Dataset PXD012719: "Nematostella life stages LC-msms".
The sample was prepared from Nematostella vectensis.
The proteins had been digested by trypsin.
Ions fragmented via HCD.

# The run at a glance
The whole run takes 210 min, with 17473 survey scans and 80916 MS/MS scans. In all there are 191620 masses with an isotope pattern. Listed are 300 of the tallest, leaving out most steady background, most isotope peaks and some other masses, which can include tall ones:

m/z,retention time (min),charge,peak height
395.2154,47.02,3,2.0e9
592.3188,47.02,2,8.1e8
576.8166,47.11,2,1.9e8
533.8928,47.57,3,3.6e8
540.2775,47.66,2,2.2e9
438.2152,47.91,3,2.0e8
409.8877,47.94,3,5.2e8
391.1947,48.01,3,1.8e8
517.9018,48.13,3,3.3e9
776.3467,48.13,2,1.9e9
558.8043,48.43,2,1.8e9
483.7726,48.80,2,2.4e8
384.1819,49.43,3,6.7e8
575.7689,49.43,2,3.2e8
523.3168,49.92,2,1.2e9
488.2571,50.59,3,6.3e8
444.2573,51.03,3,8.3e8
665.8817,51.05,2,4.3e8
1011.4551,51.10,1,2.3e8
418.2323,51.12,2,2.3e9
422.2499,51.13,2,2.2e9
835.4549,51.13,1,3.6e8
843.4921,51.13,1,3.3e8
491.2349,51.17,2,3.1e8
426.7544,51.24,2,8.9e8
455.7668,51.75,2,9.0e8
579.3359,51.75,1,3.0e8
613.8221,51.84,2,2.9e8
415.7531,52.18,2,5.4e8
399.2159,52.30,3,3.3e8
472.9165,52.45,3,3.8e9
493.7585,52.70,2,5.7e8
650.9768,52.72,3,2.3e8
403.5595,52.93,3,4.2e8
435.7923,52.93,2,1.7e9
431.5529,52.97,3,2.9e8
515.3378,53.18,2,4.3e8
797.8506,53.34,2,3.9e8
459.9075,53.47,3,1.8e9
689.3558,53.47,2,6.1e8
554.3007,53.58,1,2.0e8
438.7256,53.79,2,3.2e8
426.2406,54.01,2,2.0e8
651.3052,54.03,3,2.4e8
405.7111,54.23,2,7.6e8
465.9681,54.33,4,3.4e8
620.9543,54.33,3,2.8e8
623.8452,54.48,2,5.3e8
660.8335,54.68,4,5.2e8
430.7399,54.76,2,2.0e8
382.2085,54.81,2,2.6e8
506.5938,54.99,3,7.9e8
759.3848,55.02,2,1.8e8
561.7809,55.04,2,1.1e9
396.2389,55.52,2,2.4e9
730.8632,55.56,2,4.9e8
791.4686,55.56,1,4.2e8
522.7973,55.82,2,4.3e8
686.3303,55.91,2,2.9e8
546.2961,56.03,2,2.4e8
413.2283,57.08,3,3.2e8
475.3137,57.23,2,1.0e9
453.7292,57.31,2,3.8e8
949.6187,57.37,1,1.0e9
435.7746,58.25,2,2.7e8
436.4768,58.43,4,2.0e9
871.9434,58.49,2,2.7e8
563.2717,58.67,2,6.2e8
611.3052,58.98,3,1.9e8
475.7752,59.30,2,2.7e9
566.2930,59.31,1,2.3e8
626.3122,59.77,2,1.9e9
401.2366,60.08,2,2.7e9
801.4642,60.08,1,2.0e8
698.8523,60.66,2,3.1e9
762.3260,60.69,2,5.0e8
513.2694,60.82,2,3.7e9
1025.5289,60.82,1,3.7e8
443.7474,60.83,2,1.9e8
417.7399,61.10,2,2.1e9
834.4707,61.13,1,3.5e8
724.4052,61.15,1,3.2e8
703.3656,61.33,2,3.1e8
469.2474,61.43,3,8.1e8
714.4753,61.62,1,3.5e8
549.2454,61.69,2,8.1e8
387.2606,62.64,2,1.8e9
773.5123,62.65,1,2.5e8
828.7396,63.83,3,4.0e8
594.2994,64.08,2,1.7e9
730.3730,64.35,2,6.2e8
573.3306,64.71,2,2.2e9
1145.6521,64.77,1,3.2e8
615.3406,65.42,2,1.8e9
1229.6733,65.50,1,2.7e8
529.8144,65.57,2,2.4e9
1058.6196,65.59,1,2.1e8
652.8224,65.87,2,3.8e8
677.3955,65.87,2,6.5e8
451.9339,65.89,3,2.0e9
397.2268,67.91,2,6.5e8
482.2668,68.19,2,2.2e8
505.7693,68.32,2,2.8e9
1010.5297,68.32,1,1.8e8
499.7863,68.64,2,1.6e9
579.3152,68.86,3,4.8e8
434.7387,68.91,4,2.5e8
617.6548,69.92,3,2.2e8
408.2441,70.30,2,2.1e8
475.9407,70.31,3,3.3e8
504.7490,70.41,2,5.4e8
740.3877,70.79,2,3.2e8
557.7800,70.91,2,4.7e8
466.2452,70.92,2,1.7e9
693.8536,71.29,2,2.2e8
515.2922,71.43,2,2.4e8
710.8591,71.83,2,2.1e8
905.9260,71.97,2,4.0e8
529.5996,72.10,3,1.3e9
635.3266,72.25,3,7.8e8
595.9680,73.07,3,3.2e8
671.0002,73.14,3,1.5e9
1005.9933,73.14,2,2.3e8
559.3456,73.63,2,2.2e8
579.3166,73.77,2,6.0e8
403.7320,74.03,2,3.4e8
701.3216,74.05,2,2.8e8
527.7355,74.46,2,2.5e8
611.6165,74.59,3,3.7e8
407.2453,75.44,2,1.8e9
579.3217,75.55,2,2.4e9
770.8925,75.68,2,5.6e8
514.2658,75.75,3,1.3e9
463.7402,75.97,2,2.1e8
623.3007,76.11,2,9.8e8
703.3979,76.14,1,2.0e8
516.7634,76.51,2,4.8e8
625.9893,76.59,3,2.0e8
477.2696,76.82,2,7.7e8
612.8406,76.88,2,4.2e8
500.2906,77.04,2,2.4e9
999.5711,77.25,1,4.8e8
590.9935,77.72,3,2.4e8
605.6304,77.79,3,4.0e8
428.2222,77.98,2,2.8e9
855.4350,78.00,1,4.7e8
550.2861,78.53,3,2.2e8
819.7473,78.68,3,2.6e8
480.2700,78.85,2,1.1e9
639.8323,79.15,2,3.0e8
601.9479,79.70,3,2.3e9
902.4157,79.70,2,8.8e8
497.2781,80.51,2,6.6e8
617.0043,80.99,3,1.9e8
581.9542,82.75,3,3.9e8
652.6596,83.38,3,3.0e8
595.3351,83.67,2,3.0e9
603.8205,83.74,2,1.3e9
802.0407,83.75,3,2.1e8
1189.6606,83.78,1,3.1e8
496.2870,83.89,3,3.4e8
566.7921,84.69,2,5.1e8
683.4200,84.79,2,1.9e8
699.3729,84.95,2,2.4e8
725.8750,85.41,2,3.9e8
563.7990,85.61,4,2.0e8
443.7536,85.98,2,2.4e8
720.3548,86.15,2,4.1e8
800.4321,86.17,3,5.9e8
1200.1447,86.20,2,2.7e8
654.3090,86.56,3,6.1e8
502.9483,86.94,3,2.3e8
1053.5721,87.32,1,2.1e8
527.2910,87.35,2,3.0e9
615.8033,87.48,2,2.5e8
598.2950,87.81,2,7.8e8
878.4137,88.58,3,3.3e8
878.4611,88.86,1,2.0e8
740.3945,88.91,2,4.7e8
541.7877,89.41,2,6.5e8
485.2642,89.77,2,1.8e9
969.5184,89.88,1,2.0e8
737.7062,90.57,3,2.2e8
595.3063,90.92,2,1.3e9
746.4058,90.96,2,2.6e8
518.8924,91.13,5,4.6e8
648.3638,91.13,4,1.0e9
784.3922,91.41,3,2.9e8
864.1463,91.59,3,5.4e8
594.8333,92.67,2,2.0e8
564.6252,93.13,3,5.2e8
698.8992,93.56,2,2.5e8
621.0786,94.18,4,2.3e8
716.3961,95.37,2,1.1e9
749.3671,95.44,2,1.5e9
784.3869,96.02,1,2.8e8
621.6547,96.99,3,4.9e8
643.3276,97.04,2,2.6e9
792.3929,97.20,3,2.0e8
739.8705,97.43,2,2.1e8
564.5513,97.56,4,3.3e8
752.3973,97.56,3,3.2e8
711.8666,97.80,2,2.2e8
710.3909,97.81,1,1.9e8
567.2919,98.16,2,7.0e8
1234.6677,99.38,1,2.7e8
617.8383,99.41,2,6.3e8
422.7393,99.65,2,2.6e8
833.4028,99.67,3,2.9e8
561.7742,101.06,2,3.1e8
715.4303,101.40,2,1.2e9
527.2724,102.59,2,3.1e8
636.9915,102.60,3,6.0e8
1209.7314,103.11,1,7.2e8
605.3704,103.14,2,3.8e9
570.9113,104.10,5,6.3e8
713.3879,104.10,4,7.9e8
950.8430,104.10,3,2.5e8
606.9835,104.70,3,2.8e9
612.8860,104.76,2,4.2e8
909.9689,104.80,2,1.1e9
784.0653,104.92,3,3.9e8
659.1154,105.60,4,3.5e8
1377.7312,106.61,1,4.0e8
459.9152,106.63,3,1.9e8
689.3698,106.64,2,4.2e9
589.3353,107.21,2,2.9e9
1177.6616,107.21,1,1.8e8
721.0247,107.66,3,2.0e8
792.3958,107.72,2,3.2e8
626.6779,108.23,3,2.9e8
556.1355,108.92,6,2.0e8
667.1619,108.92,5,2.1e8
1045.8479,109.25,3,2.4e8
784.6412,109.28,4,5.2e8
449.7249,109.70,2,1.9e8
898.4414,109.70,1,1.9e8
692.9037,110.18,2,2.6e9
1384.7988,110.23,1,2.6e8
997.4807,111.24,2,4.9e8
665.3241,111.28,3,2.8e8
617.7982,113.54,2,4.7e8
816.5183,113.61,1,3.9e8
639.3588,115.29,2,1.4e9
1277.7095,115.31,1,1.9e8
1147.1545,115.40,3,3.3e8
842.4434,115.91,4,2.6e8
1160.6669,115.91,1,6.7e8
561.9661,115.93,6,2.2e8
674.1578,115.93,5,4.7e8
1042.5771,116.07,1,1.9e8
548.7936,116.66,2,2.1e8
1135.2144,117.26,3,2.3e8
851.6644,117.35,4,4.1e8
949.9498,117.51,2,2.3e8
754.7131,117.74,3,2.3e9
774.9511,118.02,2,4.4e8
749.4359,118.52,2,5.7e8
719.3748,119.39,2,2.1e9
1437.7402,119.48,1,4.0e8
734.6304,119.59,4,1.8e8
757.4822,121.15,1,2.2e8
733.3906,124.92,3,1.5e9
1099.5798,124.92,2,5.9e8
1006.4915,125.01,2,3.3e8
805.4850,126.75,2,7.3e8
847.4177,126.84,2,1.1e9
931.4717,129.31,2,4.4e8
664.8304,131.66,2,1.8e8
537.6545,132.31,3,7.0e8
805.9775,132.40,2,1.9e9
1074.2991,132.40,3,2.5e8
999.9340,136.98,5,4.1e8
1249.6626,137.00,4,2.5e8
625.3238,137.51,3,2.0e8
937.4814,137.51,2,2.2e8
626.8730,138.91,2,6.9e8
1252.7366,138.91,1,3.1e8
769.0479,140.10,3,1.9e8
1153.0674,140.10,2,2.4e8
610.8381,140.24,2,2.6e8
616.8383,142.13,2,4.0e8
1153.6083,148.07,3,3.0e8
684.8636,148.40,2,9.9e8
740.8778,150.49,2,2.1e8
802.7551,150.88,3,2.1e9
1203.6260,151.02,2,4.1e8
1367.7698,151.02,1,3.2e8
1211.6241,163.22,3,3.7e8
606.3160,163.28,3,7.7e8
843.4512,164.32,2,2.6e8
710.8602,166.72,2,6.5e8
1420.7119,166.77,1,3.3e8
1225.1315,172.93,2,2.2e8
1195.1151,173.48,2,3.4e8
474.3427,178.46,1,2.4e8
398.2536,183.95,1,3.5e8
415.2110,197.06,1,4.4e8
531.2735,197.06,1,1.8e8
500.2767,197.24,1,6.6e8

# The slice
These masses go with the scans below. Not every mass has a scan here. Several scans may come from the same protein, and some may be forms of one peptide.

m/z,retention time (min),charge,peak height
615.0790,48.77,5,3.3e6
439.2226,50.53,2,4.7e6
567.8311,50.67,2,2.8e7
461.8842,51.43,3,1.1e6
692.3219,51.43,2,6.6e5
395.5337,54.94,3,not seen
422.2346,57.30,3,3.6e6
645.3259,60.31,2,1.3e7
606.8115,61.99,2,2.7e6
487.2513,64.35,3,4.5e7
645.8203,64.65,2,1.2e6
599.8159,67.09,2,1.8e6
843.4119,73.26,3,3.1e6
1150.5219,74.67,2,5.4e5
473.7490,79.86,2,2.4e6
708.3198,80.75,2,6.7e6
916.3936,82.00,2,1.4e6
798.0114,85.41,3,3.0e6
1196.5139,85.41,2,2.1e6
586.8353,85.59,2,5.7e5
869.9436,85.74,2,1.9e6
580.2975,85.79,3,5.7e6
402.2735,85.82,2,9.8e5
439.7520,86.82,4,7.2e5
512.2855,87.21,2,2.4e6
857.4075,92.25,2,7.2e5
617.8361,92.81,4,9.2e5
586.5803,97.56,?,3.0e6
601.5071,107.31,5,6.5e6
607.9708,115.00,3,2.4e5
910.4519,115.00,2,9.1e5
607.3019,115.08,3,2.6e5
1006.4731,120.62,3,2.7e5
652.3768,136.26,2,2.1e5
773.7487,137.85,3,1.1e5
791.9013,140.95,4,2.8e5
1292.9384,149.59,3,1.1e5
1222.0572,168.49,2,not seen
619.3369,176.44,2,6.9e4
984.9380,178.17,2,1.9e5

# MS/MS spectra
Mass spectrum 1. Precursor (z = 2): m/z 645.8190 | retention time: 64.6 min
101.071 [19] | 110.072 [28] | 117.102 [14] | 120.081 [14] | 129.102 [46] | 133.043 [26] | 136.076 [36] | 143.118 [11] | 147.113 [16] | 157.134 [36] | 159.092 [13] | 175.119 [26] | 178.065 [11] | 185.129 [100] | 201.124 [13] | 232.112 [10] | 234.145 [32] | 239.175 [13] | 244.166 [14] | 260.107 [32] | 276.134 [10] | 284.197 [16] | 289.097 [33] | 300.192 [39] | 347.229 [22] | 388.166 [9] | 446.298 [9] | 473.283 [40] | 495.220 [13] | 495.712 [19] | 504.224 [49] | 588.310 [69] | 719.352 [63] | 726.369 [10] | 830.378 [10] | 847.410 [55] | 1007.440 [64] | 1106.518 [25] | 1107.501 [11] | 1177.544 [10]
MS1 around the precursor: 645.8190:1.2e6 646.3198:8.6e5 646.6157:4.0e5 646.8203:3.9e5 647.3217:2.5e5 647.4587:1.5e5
Rank 1: IAVC[Carbamidomethyl]QMN[Deamidated]GQLR (very strong)
Source protein: Kazal-like domain-containing protein (NEMVEDRAFT_v1g205537, A7S1Y8)
Labelled peaks:
101.071 imm. Q
133.043 imm. C(cam)
157.134 a2
175.119 y1
185.129 b2
232.112 internal VC[Carbamidomethyl]-28
260.107 internal VC[Carbamidomethyl]
284.197 b3
289.097 internal C[Carbamidomethyl]Q
388.166 internal VC[Carbamidomethyl]Q
473.283 y4
495.712 y8-17^2
504.224 y8^2
588.310 y5
719.352 y6
830.378 y7-17
847.410 y7
1007.440 y8
1106.518 y9
1177.544 y10

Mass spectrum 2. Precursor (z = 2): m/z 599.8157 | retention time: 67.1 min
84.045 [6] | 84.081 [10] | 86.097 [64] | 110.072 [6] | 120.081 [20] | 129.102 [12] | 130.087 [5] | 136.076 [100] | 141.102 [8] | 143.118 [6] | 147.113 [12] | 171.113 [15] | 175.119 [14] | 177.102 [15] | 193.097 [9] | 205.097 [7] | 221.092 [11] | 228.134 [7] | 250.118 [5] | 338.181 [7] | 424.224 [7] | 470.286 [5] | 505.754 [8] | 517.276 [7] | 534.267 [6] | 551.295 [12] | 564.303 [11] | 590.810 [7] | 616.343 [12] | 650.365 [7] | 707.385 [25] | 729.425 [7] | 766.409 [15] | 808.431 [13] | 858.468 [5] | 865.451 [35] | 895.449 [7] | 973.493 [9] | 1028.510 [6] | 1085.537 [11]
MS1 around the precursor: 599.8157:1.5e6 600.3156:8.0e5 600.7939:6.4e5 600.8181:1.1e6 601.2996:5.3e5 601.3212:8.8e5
Rank 1: LGYGTGVNVYR (very strong)
Source protein: Protein kinase domain-containing protein (NEMVEDRAFT_v1g114199, A7SDK2)
Labelled peaks:
86.097 imm. L/I
136.076 imm. Y
143.118 a2
171.113 b2
175.119 y1
193.097 internal GY-28
221.092 internal GY
338.181 y2
424.224 y8-18^2
505.754 y9-18^2
534.267 y4-17
551.295 y4
590.810 precursor-18^2
650.365 y5
707.385 y6
808.431 y7
865.451 y8
1028.510 y9
1085.537 y10

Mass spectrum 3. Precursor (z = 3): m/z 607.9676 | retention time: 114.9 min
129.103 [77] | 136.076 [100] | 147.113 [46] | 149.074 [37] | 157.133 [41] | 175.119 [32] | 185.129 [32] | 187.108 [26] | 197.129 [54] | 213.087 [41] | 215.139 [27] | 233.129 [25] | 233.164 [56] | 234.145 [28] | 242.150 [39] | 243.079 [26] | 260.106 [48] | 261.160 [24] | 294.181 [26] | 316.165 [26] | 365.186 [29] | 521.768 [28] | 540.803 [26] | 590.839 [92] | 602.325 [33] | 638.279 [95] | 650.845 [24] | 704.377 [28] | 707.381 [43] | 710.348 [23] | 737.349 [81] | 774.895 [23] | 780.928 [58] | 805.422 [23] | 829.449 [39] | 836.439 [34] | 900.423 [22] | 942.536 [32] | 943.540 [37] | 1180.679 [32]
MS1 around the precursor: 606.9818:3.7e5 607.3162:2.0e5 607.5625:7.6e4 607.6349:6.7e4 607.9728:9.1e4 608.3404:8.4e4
Rank 1: ALIQYFSPYVSADMSK with an M+2 precursor (strong)
Source protein: PCI domain-containing protein (NEMVEDRAFT_v1g189928, A7SHI2)
Labelled peaks:
129.103 y1-18
136.076 imm. Y
147.113 y1
157.133 a2
185.129 b2
234.145 y2
365.186 y3
638.279 y6
737.349 y7
805.422 b7-18

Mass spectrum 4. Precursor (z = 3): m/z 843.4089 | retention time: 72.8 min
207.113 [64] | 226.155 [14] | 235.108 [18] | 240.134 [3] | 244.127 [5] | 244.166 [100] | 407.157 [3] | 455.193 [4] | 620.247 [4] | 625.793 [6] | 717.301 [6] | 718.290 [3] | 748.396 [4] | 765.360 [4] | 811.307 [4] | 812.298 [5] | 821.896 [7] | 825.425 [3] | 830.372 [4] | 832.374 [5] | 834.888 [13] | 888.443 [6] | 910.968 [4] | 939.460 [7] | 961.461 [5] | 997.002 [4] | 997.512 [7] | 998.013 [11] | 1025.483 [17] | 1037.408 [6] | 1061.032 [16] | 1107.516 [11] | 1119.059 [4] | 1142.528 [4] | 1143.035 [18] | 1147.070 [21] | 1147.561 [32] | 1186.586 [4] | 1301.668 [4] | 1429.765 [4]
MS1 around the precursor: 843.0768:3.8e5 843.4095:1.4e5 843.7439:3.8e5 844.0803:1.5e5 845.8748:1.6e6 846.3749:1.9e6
Rank 1: AYGDGATALYDKVEIKQESEDPK with an M+1 precursor (strong)
Source protein: ATP synthase subunit gamma (NEMVEDRAFT_v1g239595, A7RNI6)
Labelled peaks:
207.113 a2
226.155 y2-18
235.108 b2
244.127 internal DK
244.166 y2
407.157 b4
832.374 y7
910.968 y15^2
997.002 y17^2
997.512 y17^2 isotope
998.013 y17^2 2nd isotope
1061.032 y19^2
1142.528 b21^2
1143.035 b21^2 isotope
1147.070 y21^2
1147.561 y21^2 isotope
1301.668 y11
1429.765 y12

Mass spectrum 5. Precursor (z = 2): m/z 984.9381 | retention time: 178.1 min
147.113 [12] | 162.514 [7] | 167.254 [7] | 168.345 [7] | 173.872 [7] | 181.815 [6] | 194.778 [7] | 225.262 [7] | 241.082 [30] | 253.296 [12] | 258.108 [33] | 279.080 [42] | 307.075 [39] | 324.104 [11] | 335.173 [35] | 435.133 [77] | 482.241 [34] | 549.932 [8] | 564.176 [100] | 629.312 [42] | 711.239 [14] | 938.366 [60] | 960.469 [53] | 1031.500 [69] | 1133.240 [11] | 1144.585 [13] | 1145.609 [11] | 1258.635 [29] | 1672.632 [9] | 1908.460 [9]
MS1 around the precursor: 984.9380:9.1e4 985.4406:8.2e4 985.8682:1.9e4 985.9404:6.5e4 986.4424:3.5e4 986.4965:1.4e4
Rank 1: C[Pyro-carbamidomethyl]YQEFNLASMLFFGMK (moderate)
Source protein: ATP synthase subunit gamma (NEMVEDRAFT_v1g239595, A7RNI6), if the peptide is right
Labelled peaks:
147.113 y1
258.108 internal QE
279.080 a2
307.075 b2
335.173 y3
435.133 b3
482.241 y4
564.176 b4
629.312 y5
711.239 b5
938.366 b7
960.469 y8
1031.500 y9
1144.585 y10
1258.635 y11

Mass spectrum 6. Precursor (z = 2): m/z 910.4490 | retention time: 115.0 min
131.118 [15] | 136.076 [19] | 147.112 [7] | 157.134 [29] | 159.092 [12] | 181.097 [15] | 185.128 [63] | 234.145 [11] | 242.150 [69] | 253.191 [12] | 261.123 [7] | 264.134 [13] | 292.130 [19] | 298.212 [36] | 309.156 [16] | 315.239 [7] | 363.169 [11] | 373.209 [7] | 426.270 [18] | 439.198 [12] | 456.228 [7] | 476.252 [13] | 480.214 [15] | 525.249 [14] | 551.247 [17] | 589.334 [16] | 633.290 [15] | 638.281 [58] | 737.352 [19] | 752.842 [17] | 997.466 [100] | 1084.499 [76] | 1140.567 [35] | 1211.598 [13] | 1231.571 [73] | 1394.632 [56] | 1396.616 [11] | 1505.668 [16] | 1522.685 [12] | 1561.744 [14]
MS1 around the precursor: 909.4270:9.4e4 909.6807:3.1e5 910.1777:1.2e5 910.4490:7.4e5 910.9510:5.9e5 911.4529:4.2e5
Rank 1: ALIQYFSPYVSADMSK (very strong)
Source protein: PCI domain-containing protein (NEMVEDRAFT_v1g189928, A7SHI2)
Labelled peaks:
136.076 imm. Y
147.112 y1
157.134 a2
185.128 b2
234.145 y2
242.150 internal IQ
261.123 internal PY
264.134 internal QY-28
292.130 internal QY
298.212 b3
426.270 b4
439.198 internal QYF
480.214 y4
551.247 y5
589.334 b5
633.290 internal PYVSAD
638.281 y6
737.352 y7
752.842 y13-18^2
997.466 y9
1084.499 y10
1231.571 y11
1394.632 y12
1505.668 y13-17
1522.685 y13

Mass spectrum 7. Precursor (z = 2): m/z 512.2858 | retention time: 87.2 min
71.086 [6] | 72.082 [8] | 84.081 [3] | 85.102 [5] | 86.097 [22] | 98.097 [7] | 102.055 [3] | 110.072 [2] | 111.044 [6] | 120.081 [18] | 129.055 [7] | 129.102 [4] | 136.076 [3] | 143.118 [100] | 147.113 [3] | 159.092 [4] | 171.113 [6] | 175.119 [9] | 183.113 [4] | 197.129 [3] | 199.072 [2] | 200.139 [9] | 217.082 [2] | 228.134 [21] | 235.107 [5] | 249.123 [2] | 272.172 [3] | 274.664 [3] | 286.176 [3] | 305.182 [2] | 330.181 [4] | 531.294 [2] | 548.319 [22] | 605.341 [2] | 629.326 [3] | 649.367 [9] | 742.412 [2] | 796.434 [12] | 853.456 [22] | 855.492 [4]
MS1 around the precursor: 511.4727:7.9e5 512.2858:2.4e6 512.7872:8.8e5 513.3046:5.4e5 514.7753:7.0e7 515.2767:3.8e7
Rank 1: LNFTLYPR (very strong)
Source protein: Cadherin domain-containing protein (NEMVEDRAFT_v1g127187, A7SQA0)
Labelled peaks:
86.097 imm. L/I
120.081 imm. F
136.076 imm. Y
175.119 y1
200.139 a2
228.134 b2
272.172 y2
274.664 y4^2
531.294 y4-17
548.319 y4
649.367 y5
796.434 y6

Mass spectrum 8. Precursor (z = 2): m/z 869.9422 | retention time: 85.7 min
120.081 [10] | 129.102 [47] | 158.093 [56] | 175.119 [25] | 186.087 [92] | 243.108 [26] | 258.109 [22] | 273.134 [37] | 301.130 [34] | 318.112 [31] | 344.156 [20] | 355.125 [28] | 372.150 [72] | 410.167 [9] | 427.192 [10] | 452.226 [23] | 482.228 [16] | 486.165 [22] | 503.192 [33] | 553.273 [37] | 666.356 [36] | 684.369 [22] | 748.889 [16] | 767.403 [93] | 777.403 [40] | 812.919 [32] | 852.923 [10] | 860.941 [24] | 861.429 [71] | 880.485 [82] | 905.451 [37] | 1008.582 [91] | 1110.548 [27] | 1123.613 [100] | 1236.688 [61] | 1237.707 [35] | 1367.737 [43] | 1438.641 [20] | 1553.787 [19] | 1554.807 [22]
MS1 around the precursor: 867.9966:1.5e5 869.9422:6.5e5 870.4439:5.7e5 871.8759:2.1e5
Rank 1: NAGEMIDKLTLTYNR (very strong)
Source protein: ATP synthase subunit gamma (NEMVEDRAFT_v1g239595, A7RNI6)
Labelled peaks:
158.093 a2
175.119 y1
186.087 b2
243.108 b3
258.109 internal AGE
318.112 internal GEM
344.156 a4
355.125 b4-17
372.150 b4
452.226 y3
486.165 b5-17
503.192 b5
553.273 y4
666.356 y5
684.369 y11^2
748.889 y12^2
767.403 y6
777.403 y13^2
812.919 y14^2
860.941 precursor-18^2
861.429 precursor-17^2
880.485 y7
1008.582 y8
1123.613 y9
1236.688 y10
1367.737 y11
1553.787 y13

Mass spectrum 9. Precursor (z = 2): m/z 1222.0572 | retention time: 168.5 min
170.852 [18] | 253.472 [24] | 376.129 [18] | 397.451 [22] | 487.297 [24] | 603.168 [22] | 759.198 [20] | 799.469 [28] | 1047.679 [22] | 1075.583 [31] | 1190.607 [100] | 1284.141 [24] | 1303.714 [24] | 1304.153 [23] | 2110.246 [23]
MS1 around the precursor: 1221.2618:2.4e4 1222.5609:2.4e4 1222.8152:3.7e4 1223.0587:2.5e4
Rank 1: C[Carbamidomethyl]NTEDYDELIDEFIQAALQR (strong)
Source protein: Malic enzyme (NEMVEDRAFT_v1g173675, A7SRZ0)
Labelled peaks:
376.129 b3
487.297 y4
603.168 b5-17
799.469 y7
1075.583 y9
1190.607 y10
1303.714 y11

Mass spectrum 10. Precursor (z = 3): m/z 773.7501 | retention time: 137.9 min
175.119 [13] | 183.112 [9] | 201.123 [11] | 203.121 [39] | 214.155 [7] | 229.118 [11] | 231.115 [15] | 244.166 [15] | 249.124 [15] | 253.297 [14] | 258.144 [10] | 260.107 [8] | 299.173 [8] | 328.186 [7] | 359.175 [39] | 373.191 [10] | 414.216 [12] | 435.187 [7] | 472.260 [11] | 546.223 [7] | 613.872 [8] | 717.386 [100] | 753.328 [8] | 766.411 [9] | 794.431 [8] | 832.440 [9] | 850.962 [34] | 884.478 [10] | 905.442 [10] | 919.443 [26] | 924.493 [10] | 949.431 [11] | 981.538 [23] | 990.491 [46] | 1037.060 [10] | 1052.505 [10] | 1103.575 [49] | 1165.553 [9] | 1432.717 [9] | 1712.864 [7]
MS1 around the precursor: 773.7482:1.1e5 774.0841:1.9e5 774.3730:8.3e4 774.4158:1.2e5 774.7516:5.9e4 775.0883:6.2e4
Rank 1: VMQLFGLVNTLLASDPETSKR (strong)
Source protein: Serine/threonine-protein kinase TOR (NEMVEDRAFT_v1g162805, A7RU99)
Labelled peaks:
175.119 y1
203.121 a2
231.115 b2
260.107 internal MQ
359.175 b3
373.191 internal MQL
472.260 b4
717.386 y6
850.962 y16^2
919.443 y8
924.493 y17^2
990.491 y9
1103.575 b10

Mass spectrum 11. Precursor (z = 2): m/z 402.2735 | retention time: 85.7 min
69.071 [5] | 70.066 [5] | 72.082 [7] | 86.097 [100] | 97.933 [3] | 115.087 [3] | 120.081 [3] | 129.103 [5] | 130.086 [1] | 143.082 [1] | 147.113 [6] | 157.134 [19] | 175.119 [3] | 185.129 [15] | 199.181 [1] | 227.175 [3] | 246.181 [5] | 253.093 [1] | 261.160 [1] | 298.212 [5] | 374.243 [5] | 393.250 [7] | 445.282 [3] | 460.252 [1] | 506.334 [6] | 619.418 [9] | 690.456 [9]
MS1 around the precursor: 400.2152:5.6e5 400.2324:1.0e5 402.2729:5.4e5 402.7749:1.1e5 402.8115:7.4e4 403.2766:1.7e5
Rank 1: IAIIFVK (very strong)
Source protein: PCI domain-containing protein (NEMVEDRAFT_v1g189928, A7SHI2)
Labelled peaks:
72.082 imm. V
86.097 imm. L/I
120.081 imm. F
129.103 y1-18
130.086 y1-17
147.113 y1
157.134 a2
185.129 b2
199.181 internal II-28
227.175 internal II
246.181 y2
261.160 internal IF
298.212 b3
374.243 internal IIF
393.250 y3
445.282 internal AIIF
506.334 y4
619.418 y5
690.456 y6

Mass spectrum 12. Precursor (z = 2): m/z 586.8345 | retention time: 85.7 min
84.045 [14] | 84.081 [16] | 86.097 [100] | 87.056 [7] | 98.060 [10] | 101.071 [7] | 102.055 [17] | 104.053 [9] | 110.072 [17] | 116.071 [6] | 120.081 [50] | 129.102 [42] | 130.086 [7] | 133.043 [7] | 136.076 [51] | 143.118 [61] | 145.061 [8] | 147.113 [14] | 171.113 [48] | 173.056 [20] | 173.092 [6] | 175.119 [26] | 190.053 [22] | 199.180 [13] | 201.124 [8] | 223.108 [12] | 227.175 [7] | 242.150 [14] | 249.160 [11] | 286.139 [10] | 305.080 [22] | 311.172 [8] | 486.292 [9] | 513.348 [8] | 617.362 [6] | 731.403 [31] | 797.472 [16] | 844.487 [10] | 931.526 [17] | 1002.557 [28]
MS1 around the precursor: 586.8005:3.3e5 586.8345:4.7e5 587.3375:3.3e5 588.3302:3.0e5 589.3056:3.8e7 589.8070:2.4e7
Rank 1: AVASINSLLER (very strong)
Source protein: E3 ubiquitin-protein ligase UBR4 (NEMVEDRAFT_v1g183554, A7RYW5)
Labelled peaks:
84.045 imm. E-18
86.097 imm. L/I
87.056 imm. N
102.055 imm. E
143.118 a2
171.113 b2
175.119 y1
199.180 internal LL-28
201.124 internal SI
227.175 internal LL
242.150 b3
311.172 b4-18
617.362 y5
731.403 y6
844.487 y7
931.526 y8
1002.557 y9

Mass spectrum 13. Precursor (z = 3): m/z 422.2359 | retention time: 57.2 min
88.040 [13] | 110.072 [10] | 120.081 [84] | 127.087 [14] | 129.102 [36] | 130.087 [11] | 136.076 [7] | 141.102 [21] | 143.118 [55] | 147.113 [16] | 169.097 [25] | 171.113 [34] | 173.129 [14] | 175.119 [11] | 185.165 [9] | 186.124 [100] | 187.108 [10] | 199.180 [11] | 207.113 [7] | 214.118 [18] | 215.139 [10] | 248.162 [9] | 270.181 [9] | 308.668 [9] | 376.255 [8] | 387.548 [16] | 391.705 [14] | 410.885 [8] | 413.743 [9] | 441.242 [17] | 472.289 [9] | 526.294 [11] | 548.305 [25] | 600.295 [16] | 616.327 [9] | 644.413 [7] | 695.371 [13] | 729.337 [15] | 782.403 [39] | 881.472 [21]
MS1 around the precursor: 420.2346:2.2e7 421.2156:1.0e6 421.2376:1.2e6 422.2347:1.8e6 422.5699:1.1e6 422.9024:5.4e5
Rank 1: NVGIVSFGDKTK (very strong)
Source protein: ATP synthase subunit gamma (NEMVEDRAFT_v1g239595, A7RNI6)
Labelled peaks:
88.040 imm. D
120.081 imm. F
129.102 y1-18
130.087 y1-17
143.118 internal GI-28
147.113 y1
169.097 internal VS-18
171.113 internal GI
186.124 a2
187.108 internal VS
214.118 b2
248.162 y2
270.181 internal VGI
376.255 y3
391.705 y7^2
441.242 y8^2
526.294 y10^2
548.305 y5
695.371 y6
782.403 y7
881.472 y8

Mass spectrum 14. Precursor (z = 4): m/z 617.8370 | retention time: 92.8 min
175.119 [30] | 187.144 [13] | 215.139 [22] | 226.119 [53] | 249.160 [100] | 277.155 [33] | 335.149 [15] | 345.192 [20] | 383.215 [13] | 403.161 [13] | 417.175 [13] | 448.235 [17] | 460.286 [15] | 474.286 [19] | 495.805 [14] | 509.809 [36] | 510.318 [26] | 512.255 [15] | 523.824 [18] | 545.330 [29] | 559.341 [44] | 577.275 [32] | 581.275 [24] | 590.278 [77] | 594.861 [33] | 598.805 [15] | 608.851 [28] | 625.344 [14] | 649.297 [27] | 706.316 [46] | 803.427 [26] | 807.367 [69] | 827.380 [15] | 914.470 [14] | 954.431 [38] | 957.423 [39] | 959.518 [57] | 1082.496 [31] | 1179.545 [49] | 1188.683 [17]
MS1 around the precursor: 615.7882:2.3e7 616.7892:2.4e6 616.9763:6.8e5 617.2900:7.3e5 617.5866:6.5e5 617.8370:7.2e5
Rank 1: HIKPTTIVGVAAVPGAFTEEIC[Carbamidomethyl]R with an M+2 precursor (very strong)
Source protein: Malic enzyme (NEMVEDRAFT_v1g173675, A7SRZ0)
Labelled peaks:
175.119 y1
187.144 internal TI-28
215.139 internal TI
226.119 internal PGA
335.149 y2
448.235 y3
474.286 b9^2
523.824 b10^2
559.341 b11^2
577.275 y4
581.275 y10-18^2
590.278 y10^2
594.861 b12^2
706.316 y5
807.367 y6
954.431 y7
1082.496 y9
1179.545 y10

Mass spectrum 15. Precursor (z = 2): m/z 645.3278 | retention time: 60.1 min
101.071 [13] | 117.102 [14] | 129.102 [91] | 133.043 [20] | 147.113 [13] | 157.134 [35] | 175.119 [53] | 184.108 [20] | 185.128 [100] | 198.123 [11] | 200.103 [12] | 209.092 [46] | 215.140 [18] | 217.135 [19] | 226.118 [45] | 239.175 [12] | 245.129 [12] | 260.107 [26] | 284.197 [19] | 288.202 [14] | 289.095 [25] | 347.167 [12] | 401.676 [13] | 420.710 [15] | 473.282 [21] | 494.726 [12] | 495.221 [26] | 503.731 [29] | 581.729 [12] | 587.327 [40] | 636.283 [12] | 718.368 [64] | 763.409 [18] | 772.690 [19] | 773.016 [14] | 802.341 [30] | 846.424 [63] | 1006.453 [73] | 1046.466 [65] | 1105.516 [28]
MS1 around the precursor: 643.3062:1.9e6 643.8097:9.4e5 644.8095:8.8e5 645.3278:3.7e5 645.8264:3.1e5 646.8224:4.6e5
Relative to scan 1, the neutral mass is about 0.98 Da lighter. The peaks in common include scan 1's b2, b3, y1 and y4. Moved by the same mass, divided by the ion's charge: that scan's y5 to 587.327, y6 to 718.368, y7 to 846.424, y8 to 1006.453, y8^2 to 503.731.
Rank 1: IAVC[Carbamidomethyl]QMNGQLR (very strong)
Source protein: Kazal-like domain-containing protein (NEMVEDRAFT_v1g205537, A7S1Y8)
Labelled peaks:
101.071 imm. Q
133.043 imm. C(cam)
157.134 a2
175.119 y1
185.128 b2
260.107 internal VC[Carbamidomethyl]
284.197 b3
288.202 y2
289.095 internal C[Carbamidomethyl]Q
473.282 y4
495.221 y8-17^2
503.731 y8^2
587.327 y5
718.368 y6
846.424 y7
1006.453 y8
1105.516 y9

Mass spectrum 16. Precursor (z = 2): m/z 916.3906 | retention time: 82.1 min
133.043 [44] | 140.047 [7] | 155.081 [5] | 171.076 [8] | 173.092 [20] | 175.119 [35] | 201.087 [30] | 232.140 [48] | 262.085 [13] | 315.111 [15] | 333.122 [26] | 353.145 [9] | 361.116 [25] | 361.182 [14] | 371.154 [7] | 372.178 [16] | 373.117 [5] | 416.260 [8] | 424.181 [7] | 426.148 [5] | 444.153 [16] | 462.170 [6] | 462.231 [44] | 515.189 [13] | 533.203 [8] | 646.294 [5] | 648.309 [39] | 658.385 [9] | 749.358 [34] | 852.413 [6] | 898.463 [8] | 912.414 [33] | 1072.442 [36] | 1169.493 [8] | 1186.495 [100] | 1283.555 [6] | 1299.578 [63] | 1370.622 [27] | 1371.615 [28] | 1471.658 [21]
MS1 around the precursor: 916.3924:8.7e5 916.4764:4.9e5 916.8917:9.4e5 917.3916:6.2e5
Rank 1: AEC[Carbamidomethyl]TALNC[Carbamidomethyl]YTWTEGR (very strong)
Source protein: Malic enzyme (NEMVEDRAFT_v1g173675, A7SRZ0)
Labelled peaks:
133.043 imm. C(cam)
173.092 a2
175.119 y1
201.087 b2
232.140 y2
262.085 internal C[Carbamidomethyl]T
333.122 a3
361.116 b3
361.182 y3
444.153 b4-18
462.170 b4
462.231 y4
515.189 b5-18
533.203 b5
646.294 b6
648.309 y5
749.358 y6
912.414 y7
1072.442 y8
1186.495 y9
1299.578 y10
1370.622 y11
1371.615 y11 isotope
1471.658 y12

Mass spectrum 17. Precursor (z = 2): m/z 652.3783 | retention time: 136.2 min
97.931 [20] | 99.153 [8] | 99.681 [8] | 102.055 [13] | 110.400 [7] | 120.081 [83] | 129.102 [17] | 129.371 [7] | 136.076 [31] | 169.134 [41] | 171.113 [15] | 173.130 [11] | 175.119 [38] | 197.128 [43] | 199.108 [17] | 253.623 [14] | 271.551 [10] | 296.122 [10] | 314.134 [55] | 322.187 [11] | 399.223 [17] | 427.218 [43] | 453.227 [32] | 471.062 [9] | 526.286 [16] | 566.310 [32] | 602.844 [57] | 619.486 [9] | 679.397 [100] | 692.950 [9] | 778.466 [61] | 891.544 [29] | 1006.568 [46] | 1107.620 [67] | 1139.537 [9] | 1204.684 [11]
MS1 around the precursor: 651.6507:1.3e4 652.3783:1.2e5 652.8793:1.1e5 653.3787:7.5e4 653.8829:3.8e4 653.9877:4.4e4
Rank 1: VPTDLVLLMFR (very strong)
Source protein: Histone-lysine N-methyltransferase SMYD3 (NEMVEDRAFT_v1g214071, A7SLD5)
Labelled peaks:
120.081 imm. F
169.134 a2
171.113 internal PT-28
175.119 y1
197.128 b2
199.108 internal PT
296.122 internal PTD-18
314.134 internal PTD
322.187 y2
427.218 internal PTDL
453.227 y3
526.286 b5
566.310 y4
602.844 y10^2
679.397 y5
778.466 y6
891.544 y7
1006.568 y8
1107.620 y9
1204.684 y10

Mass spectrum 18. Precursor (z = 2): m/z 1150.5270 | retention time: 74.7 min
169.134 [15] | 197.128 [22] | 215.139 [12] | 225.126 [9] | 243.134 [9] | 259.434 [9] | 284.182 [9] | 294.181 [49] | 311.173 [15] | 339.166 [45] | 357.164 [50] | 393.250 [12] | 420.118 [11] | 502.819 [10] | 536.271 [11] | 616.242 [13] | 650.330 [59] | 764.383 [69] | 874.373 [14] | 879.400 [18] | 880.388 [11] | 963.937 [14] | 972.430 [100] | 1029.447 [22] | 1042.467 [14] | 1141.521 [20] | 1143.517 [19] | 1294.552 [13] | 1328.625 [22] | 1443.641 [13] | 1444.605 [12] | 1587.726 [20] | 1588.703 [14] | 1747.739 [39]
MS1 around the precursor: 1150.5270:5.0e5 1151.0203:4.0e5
Rank 1: ELNPVC[Carbamidomethyl]GSDGKTYDNPC[Carbamidomethyl]VFK (strong)
Source protein: Kazal-like domain-containing protein (NEMVEDRAFT_v1g205537, A7S1Y8)
Labelled peaks:
169.134 internal PV-28
197.128 internal PV
215.139 a2
225.126 b2-18
243.134 b2
294.181 y2
311.173 internal NPV
339.166 b3-18
393.250 y3
420.118 internal C[Carbamidomethyl]GSD
536.271 b5-17
616.242 internal PVC[Carbamidomethyl]GSD
650.330 y5
764.383 y6
874.373 b16^2
879.400 y7
963.937 y17-17^2
972.430 y17^2
1029.447 b10
1042.467 y8
1141.521 precursor-18^2
1143.517 y9
1328.625 y11
1443.641 y12
1587.726 y14
1747.739 b16

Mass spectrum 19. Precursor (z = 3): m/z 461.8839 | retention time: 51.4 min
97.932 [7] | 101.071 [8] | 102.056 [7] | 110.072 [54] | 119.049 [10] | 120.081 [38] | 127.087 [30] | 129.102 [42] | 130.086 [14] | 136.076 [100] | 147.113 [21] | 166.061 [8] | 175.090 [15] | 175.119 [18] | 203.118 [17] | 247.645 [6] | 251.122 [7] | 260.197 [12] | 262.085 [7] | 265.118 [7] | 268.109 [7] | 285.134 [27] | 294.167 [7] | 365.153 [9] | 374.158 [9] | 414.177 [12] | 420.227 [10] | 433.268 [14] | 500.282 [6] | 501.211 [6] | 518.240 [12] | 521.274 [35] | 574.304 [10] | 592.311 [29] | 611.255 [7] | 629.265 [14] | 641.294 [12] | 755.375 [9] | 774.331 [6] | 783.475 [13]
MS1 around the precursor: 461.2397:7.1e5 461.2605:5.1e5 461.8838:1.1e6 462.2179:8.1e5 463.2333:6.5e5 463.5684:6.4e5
Rank 1: FHESQYATC[Carbamidomethyl]LK (very strong)
Source protein: PCI domain-containing protein (NEMVEDRAFT_v1g189928, A7SHI2)
Labelled peaks:
101.071 imm. Q
102.056 imm. E
110.072 imm. H
120.081 imm. F
129.102 y1-18
130.086 y1-17
136.076 imm. Y
147.113 y1
260.197 y2
262.085 internal TC[Carbamidomethyl]
285.134 b2
414.177 b3
420.227 y3
501.211 b4
521.274 y4
574.304 y5-18
592.311 y5
611.255 b5-18
629.265 b5
755.375 y6

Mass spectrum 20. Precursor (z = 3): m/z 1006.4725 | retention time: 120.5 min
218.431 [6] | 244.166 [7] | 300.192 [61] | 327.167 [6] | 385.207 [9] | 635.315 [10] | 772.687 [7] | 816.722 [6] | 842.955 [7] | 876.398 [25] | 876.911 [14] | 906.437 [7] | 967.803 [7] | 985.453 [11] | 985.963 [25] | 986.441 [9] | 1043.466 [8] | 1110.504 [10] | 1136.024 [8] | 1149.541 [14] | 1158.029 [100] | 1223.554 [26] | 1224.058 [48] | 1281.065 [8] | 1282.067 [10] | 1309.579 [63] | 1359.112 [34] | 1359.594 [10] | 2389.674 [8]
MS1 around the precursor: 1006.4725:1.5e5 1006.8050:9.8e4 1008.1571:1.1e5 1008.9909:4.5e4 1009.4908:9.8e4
Rank 1: SVLVGDMPTFGSENTFEAIDRDELMSR with an M+1 precursor (strong)
Source protein: Large ribosomal subunit protein mL37 (NEMVEDRAFT_v1g237130, A7SD45)
Labelled peaks:
300.192 b3
385.207 internal LVGD
635.315 y5
906.437 y7
985.453 y17^2
985.963 y17^2 isotope
1158.029 y20^2
1223.554 y21^2
1224.058 y21^2 isotope
1281.065 y22^2
1309.579 y23^2
1359.112 y24^2

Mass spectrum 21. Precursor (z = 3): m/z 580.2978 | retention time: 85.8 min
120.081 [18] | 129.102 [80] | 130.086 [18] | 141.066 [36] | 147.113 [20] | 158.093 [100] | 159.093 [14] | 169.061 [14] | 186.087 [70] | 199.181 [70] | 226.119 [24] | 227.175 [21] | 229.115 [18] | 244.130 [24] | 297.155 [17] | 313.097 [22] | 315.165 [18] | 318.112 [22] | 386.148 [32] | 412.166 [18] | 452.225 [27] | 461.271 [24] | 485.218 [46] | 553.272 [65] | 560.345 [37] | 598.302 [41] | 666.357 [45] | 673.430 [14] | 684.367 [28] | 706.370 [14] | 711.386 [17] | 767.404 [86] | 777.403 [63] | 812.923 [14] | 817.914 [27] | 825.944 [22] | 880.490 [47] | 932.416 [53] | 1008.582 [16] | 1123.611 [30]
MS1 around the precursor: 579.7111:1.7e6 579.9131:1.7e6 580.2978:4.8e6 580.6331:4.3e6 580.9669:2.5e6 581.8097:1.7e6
Same neutral mass as scan 8, at another charge and at about the same time. The peaks in common include that scan's y5, y6, y7, y8, y9, y11^2, y13^2 and y14^2.
Rank 1: NAGEMIDKLTLTYNR (very strong)
Source protein: ATP synthase subunit gamma (NEMVEDRAFT_v1g239595, A7RNI6)
Labelled peaks:
158.093 a2
169.061 b2-17
186.087 b2
244.130 internal DK
318.112 internal GEM
452.225 y3
553.272 y4
666.357 y5
684.367 y11^2
767.404 y6
777.403 y13^2
812.923 y14^2
880.490 y7
1008.582 y8
1123.611 y9

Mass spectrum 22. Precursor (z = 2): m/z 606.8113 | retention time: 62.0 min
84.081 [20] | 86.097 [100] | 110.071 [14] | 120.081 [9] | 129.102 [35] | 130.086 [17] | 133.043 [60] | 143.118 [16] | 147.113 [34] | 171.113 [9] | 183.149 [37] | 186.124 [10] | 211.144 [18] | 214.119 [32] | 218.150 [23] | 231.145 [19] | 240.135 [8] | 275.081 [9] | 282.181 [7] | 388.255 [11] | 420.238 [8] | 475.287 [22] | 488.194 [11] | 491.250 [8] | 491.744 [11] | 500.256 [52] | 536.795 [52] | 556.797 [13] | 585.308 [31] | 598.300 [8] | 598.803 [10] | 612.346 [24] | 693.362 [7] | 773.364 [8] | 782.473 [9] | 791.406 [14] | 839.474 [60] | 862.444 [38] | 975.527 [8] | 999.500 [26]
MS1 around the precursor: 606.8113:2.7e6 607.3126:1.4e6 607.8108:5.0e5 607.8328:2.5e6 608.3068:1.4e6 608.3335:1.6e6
Rank 1: [Carbamyl]-GLC[Carbamidomethyl]GGIHSGLAK (strong)
Source protein: ATP synthase subunit gamma (NEMVEDRAFT_v1g239595, A7RNI6)
Labelled peaks:
84.081 imm. K-17
86.097 imm. L/I
110.071 imm. H
129.102 y1-18
130.086 y1-17
133.043 imm. C(cam)
143.118 internal GI-28
147.113 y1
171.113 internal GI
186.124 a2
214.119 b2
218.150 y2
275.081 internal C[Carbamidomethyl]GG
388.255 y4
420.238 y9^2
475.287 y5
488.194 b5
491.250 y10-18^2
491.744 y10-17^2
500.256 y10^2
556.797 y11^2
598.300 precursor-17^2
598.803 precursor-17^2 isotope
612.346 y6
839.474 y9
999.500 y10

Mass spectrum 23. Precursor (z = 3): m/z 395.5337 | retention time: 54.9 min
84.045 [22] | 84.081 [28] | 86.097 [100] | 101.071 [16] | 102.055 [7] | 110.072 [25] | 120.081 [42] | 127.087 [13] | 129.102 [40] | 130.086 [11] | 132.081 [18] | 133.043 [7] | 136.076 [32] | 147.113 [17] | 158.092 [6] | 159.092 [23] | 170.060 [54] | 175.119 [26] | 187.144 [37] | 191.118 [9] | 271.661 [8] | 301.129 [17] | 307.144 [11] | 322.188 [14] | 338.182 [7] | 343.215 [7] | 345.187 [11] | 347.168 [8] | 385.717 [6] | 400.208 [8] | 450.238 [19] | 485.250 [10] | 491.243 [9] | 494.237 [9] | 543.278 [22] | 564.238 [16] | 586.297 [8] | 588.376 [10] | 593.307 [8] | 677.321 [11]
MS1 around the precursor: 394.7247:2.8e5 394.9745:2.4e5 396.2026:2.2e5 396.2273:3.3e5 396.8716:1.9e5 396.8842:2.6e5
Rank 1: WQAHELLC[Carbamidomethyl]K (moderate)
Source protein: E3 ubiquitin-protein ligase UBR4 (NEMVEDRAFT_v1g183554, A7RYW5), if the peptide is right
Labelled peaks:
84.045 imm. E-18
84.081 imm. K-17
86.097 imm. L/I
101.071 imm. Q
102.055 imm. E
110.072 imm. H
129.102 y1-18
130.086 y1-17
133.043 imm. C(cam)
147.113 y1
159.092 imm. W
307.144 y2
400.208 y6^2
491.243 y8-17^2

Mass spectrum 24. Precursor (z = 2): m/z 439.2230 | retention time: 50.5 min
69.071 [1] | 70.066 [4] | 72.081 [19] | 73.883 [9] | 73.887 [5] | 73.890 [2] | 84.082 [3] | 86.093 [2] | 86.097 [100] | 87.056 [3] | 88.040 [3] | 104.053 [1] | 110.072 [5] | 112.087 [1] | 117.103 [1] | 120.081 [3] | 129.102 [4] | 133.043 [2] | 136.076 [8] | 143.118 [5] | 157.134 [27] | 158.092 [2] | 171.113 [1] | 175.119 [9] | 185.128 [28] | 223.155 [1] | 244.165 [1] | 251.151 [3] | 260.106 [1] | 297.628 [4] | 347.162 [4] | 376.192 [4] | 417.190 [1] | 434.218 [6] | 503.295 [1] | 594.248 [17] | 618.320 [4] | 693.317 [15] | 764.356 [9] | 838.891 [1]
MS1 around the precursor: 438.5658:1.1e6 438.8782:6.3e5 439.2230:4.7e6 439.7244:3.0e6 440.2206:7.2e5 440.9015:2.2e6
Rank 1: IAVC[Carbamidomethyl]QMR (very strong)
Source protein: Kazal-like domain-containing protein (NEMVEDRAFT_v1g205537, A7S1Y8)
Labelled peaks:
72.081 imm. V
86.097 imm. L/I
104.053 imm. M
112.087 imm. R-17
133.043 imm. C(cam)
143.118 internal AV-28
157.134 a2
158.092 y1-17
171.113 internal AV
175.119 y1
185.128 b2
260.106 internal VC[Carbamidomethyl]
297.628 y4^2
347.162 y5^2
417.190 y3-17
434.218 y3
594.248 y4
693.317 y5
764.356 y6

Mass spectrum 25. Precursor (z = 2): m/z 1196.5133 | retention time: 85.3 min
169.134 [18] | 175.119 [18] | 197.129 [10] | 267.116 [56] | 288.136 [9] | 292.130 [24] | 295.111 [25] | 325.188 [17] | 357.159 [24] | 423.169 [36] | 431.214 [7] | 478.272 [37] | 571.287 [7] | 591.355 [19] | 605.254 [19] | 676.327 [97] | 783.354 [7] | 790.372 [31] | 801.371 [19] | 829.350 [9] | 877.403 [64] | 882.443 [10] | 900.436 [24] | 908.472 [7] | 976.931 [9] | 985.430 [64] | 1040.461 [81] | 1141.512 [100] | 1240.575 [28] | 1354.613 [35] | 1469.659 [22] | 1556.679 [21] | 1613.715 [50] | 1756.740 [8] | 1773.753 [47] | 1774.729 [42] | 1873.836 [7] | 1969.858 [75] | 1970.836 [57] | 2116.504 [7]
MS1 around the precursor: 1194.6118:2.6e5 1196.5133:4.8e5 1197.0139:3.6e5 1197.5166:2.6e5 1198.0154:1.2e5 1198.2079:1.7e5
Rank 1: MYQPVC[Carbamidomethyl]GSDNVTYSNPC[Carbamidomethyl]MLR (very strong)
Source protein: Kazal-like domain-containing protein (NEMVEDRAFT_v1g205537, A7S1Y8)
Labelled peaks:
169.134 internal PV-28
175.119 y1
197.129 internal PV
267.116 a2
292.130 internal YQ
295.111 b2
325.188 internal QPV
357.159 internal PVC[Carbamidomethyl]
423.169 b3
676.327 y5
790.372 y6
877.403 y7
976.931 y17-17^2
985.430 y17^2
1040.461 y8
1141.512 y9
1240.575 y10
1354.613 y11
1469.659 y12
1556.679 y13
1613.715 y14
1773.753 y15
1969.858 y17

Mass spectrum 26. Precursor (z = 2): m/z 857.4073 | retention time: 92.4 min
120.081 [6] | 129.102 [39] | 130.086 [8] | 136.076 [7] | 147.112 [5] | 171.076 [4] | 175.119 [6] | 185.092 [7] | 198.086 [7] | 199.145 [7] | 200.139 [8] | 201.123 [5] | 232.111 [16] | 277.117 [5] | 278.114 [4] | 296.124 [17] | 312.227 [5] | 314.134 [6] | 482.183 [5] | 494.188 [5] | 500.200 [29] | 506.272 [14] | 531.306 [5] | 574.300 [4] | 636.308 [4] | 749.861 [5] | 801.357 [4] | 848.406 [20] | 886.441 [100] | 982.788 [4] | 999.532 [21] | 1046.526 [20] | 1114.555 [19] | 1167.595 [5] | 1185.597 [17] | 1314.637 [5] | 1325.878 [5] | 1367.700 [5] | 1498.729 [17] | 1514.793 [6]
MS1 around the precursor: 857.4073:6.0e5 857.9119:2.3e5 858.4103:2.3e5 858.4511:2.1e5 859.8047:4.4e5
Rank 1: QSPSEADIPEEGWLR (very strong)
Source protein: E3 ubiquitin-protein ligase UBR4 (NEMVEDRAFT_v1g183554, A7RYW5)
Labelled peaks:
175.119 y1
185.092 internal SP
198.086 b2-18
296.124 b3-17
314.134 internal PSE
500.200 internal PSEAD
531.306 y4
749.861 y13^2
848.406 precursor-18^2
886.441 y7
999.532 y8
1114.555 y9
1167.595 y10-18
1185.597 y10
1314.637 y11
1498.729 y13

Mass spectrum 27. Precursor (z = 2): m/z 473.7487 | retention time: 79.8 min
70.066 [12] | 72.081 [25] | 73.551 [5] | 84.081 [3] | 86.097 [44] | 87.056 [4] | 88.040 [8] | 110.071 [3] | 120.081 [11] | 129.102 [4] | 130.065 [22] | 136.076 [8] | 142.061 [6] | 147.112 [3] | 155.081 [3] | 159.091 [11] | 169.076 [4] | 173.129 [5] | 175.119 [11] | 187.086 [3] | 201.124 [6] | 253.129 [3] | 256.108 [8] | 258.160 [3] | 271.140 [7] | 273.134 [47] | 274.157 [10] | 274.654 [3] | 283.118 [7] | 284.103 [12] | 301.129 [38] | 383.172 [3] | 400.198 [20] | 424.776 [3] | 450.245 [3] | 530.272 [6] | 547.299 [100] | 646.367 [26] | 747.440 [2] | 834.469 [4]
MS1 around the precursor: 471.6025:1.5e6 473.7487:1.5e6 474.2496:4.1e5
Rank 1: NWVPGFAR (very strong)
Source protein: Uncharacterized protein (NEMVEDRAFT_v1g217302, A7STM0)
Labelled peaks:
70.066 imm. P
72.081 imm. V
87.056 a1
120.081 imm. F
155.081 internal PG
159.091 imm. W
175.119 y1
273.134 a2
274.157 y5^2
283.118 b2-18
284.103 b2-17
301.129 b2
383.172 b3-17
400.198 b3
450.245 y4
530.272 y5-17
547.299 y5
646.367 y6

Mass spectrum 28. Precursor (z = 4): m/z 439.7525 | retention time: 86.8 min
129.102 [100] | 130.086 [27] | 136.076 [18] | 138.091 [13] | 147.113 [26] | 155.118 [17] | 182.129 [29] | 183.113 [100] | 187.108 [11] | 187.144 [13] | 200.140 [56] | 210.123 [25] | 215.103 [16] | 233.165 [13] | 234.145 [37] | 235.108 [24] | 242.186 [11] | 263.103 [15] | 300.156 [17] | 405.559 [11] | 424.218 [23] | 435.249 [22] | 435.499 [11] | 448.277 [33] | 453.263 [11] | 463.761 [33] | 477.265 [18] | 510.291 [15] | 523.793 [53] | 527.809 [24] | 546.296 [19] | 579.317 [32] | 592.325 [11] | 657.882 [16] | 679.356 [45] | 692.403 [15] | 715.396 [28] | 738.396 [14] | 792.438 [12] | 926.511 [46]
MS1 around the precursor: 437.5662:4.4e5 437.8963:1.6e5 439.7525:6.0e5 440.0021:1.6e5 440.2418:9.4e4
Rank 1: QVVDFLKPHIMTLSK (very strong)
Source protein: Protein kinase domain-containing protein (NEMVEDRAFT_v1g114199, A7SDK2)
Labelled peaks:
129.102 y1-18
130.086 y1-17
147.113 y1
187.108 internal VD-28
200.140 a2
210.123 b2-18
215.103 internal VD
234.145 y2
235.108 internal DF-28
242.186 internal LK
263.103 internal DF
424.218 b4-18
435.249 precursor-18^4
435.499 precursor-17^4
448.277 y4
463.761 y8^2
477.265 y12^3
510.291 y13^3
523.793 b9-18^2
527.809 y9^2
579.317 y5
657.882 y11^2
692.403 y6
715.396 y12^2
926.511 y8

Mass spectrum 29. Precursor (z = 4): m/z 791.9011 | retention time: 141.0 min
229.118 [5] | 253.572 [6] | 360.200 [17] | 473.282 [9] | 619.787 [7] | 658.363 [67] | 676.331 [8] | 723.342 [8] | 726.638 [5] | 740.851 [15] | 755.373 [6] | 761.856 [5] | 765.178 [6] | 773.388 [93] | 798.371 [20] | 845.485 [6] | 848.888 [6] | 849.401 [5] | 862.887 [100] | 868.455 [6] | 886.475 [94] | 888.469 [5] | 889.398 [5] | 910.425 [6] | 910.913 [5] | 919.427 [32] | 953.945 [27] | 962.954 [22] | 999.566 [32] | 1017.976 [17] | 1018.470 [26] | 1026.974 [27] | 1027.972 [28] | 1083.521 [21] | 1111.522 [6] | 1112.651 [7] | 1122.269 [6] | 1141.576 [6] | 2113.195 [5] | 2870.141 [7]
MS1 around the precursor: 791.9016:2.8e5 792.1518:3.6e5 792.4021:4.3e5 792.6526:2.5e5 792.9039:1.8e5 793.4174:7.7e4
Rank 1: MAHAFNTTVHQLEDELSQLILDGQINAR (very strong)
Source protein: PCI domain-containing protein (NEMVEDRAFT_v1g189928, A7SHI2)
Labelled peaks:
229.118 internal LD
360.200 y3
473.282 y4
619.787 b11^2
658.363 y6
676.331 b12^2
740.851 b13^2
755.373 y7-18
773.388 y7
798.371 b14^2
862.887 b15^2
868.455 y8-18
886.475 y8
910.425 b16-18^2
910.913 b16-17^2
919.427 b16^2
953.945 b17-18^2
962.954 b17^2
999.566 y9
1017.976 b18-18^2
1018.470 b18-17^2
1026.974 b18^2
1083.521 b19^2
1112.651 y10

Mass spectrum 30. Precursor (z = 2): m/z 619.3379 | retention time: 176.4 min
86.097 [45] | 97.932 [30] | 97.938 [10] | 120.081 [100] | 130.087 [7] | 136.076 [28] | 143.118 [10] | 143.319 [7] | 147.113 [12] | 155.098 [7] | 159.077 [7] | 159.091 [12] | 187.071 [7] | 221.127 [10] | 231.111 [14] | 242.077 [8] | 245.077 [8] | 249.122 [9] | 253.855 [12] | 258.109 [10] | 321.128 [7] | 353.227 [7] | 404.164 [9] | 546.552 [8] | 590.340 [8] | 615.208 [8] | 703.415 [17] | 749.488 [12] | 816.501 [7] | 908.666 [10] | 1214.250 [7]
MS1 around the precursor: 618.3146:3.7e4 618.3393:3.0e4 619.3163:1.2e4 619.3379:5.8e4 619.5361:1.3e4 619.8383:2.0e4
Rank 1: [Acetyl]-MFTLLSGLWK (strong)
Source protein: ADP-ribosylation factor-related protein 1 (NEMVEDRAFT_v1g235187, A7SAH6)
Labelled peaks:
86.097 imm. L/I
120.081 imm. F
130.087 y1-17
147.113 y1
159.091 imm. W
221.127 internal FT-28
231.111 internal FT-18
249.122 internal FT
321.128 b2
404.164 b3-18
703.415 y6
816.501 y7

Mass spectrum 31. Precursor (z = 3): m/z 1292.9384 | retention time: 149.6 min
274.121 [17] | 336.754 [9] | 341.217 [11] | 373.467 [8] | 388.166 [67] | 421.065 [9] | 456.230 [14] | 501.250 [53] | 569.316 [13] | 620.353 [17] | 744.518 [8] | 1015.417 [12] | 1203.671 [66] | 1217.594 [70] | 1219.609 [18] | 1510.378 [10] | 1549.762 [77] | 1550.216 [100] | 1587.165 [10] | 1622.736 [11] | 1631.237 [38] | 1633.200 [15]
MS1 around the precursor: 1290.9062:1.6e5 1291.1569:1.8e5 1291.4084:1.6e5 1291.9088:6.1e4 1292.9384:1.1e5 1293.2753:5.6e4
Rank 1: LC[Carbamidomethyl]NLIYPEENDIGEFFMSLEKDPQQEDFLQGR with an M+2 precursor (weak)
Source protein: E3 ubiquitin-protein ligase UBR4 (NEMVEDRAFT_v1g183554, A7RYW5), if the peptide is right
Labelled peaks:
274.121 b2
341.217 internal NLI
388.166 b3
501.250 b4
620.353 y5
1217.594 y10
1622.736 y27-17^2
1631.237 y27^2

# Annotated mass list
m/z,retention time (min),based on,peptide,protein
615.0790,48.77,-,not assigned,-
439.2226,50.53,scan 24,IAVC[Carbamidomethyl]QMR,Kazal-like domain-containing protein (A7S1Y8)
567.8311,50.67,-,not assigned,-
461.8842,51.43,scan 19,FHESQYATC[Carbamidomethyl]LK,PCI domain-containing protein (A7SHI2)
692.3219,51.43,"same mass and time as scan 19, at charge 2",FHESQYATC[Carbamidomethyl]LK,PCI domain-containing protein (A7SHI2)
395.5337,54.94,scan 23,WQAHELLC[Carbamidomethyl]K (uncertain),"E3 ubiquitin-protein ligase UBR4 (A7RYW5), if the peptide is right"
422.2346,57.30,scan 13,NVGIVSFGDKTK,ATP synthase subunit gamma (A7RNI6)
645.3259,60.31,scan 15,IAVC[Carbamidomethyl]QMNGQLR,Kazal-like domain-containing protein (A7S1Y8)
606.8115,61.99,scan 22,[Carbamyl]-GLC[Carbamidomethyl]GGIHSGLAK,ATP synthase subunit gamma (A7RNI6)
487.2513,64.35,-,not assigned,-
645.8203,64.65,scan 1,IAVC[Carbamidomethyl]QMN[Deamidated]GQLR,Kazal-like domain-containing protein (A7S1Y8)
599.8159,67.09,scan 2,LGYGTGVNVYR,Protein kinase domain-containing protein (A7SDK2)
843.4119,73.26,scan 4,AYGDGATALYDKVEIKQESEDPK with an M+1 precursor,ATP synthase subunit gamma (A7RNI6)
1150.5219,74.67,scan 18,ELNPVC[Carbamidomethyl]GSDGKTYDNPC[Carbamidomethyl]VFK,Kazal-like domain-containing protein (A7S1Y8)
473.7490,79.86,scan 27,NWVPGFAR,Uncharacterized protein (A7STM0)
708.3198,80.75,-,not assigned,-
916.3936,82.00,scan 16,AEC[Carbamidomethyl]TALNC[Carbamidomethyl]YTWTEGR,Malic enzyme (A7SRZ0)
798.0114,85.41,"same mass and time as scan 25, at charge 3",MYQPVC[Carbamidomethyl]GSDNVTYSNPC[Carbamidomethyl]MLR,Kazal-like domain-containing protein (A7S1Y8)
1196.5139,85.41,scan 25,MYQPVC[Carbamidomethyl]GSDNVTYSNPC[Carbamidomethyl]MLR,Kazal-like domain-containing protein (A7S1Y8)
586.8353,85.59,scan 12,AVASINSLLER,E3 ubiquitin-protein ligase UBR4 (A7RYW5)
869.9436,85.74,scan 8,NAGEMIDKLTLTYNR,ATP synthase subunit gamma (A7RNI6)
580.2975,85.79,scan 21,NAGEMIDKLTLTYNR,ATP synthase subunit gamma (A7RNI6)
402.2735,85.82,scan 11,IAIIFVK,PCI domain-containing protein (A7SHI2)
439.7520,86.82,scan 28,QVVDFLKPHIMTLSK,Protein kinase domain-containing protein (A7SDK2)
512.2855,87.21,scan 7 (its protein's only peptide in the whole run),LNFTLYPR,Cadherin domain-containing protein (A7SQA0) (rests on one peptide)
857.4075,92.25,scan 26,QSPSEADIPEEGWLR,E3 ubiquitin-protein ligase UBR4 (A7RYW5)
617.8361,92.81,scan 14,HIKPTTIVGVAAVPGAFTEEIC[Carbamidomethyl]R with an M+2 precursor,Malic enzyme (A7SRZ0)
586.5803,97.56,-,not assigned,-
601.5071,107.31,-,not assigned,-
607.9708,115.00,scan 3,ALIQYFSPYVSADMSK with an M+2 precursor,PCI domain-containing protein (A7SHI2)
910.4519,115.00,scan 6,ALIQYFSPYVSADMSK,PCI domain-containing protein (A7SHI2)
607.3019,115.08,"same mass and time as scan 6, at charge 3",ALIQYFSPYVSADMSK,PCI domain-containing protein (A7SHI2)
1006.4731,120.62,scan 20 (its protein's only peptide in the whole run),SVLVGDMPTFGSENTFEAIDRDELMSR with an M+1 precursor,Large ribosomal subunit protein mL37 (A7SD45) (rests on one peptide)
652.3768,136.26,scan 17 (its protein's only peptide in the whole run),VPTDLVLLMFR,Histone-lysine N-methyltransferase SMYD3 (A7SLD5) (rests on one peptide)
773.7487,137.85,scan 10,VMQLFGLVNTLLASDPETSKR,Serine/threonine-protein kinase TOR (A7RU99)
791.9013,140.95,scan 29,MAHAFNTTVHQLEDELSQLILDGQINAR,PCI domain-containing protein (A7SHI2)
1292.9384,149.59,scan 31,LC[Carbamidomethyl]NLIYPEENDIGEFFMSLEKDPQQEDFLQGR with an M+2 precursor (uncertain),"E3 ubiquitin-protein ligase UBR4 (A7RYW5), if the peptide is right"
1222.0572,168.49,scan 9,C[Carbamidomethyl]NTEDYDELIDEFIQAALQR,Malic enzyme (A7SRZ0)
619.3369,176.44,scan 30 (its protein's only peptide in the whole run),[Acetyl]-MFTLLSGLWK,ADP-ribosylation factor-related protein 1 (A7SAH6) (rests on one peptide)
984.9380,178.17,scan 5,C[Pyro-carbamidomethyl]YQEFNLASMLFFGMK (uncertain),"ATP synthase subunit gamma (A7RNI6), if the peptide is right"

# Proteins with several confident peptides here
- Scans 1, 15, 18, 24 and 25: 4 peptides of Kazal-like domain-containing protein (NEMVEDRAFT_v1g205537, A7S1Y8). These scans cover residues 187-213, 257-267 and 288-307 of its 541 residues.
- Scans 2 and 28: 2 peptides of Protein kinase domain-containing protein (NEMVEDRAFT_v1g114199, A7SDK2). These scans cover residues 12-22 and 278-292 of its 294 residues.
- Scans 3, 6, 11, 19 and 29: 4 peptides of PCI domain-containing protein (NEMVEDRAFT_v1g189928, A7SHI2). These scans cover residues 76-82, 316-326 and 356-399 of its 466 residues.
- Scans 4, 8, 13, 21 and 22: 4 peptides of ATP synthase subunit gamma (NEMVEDRAFT_v1g239595, A7RNI6). These scans cover residues 66-88, 99-110, 123-134 and 261-275 of its 295 residues. Scan 5 may belong here too.
- Scans 9, 14 and 16: 3 peptides of Malic enzyme (NEMVEDRAFT_v1g173675, A7SRZ0). These scans cover residues 216-235, 372-394 and 415-429 of its 565 residues.
- Scans 12 and 26: 2 peptides of E3 ubiquitin-protein ligase UBR4 (NEMVEDRAFT_v1g183554, A7RYW5). These scans cover residues 736-746 and 1130-1144 of its 2201 residues. Scans 23 and 31 may belong here too.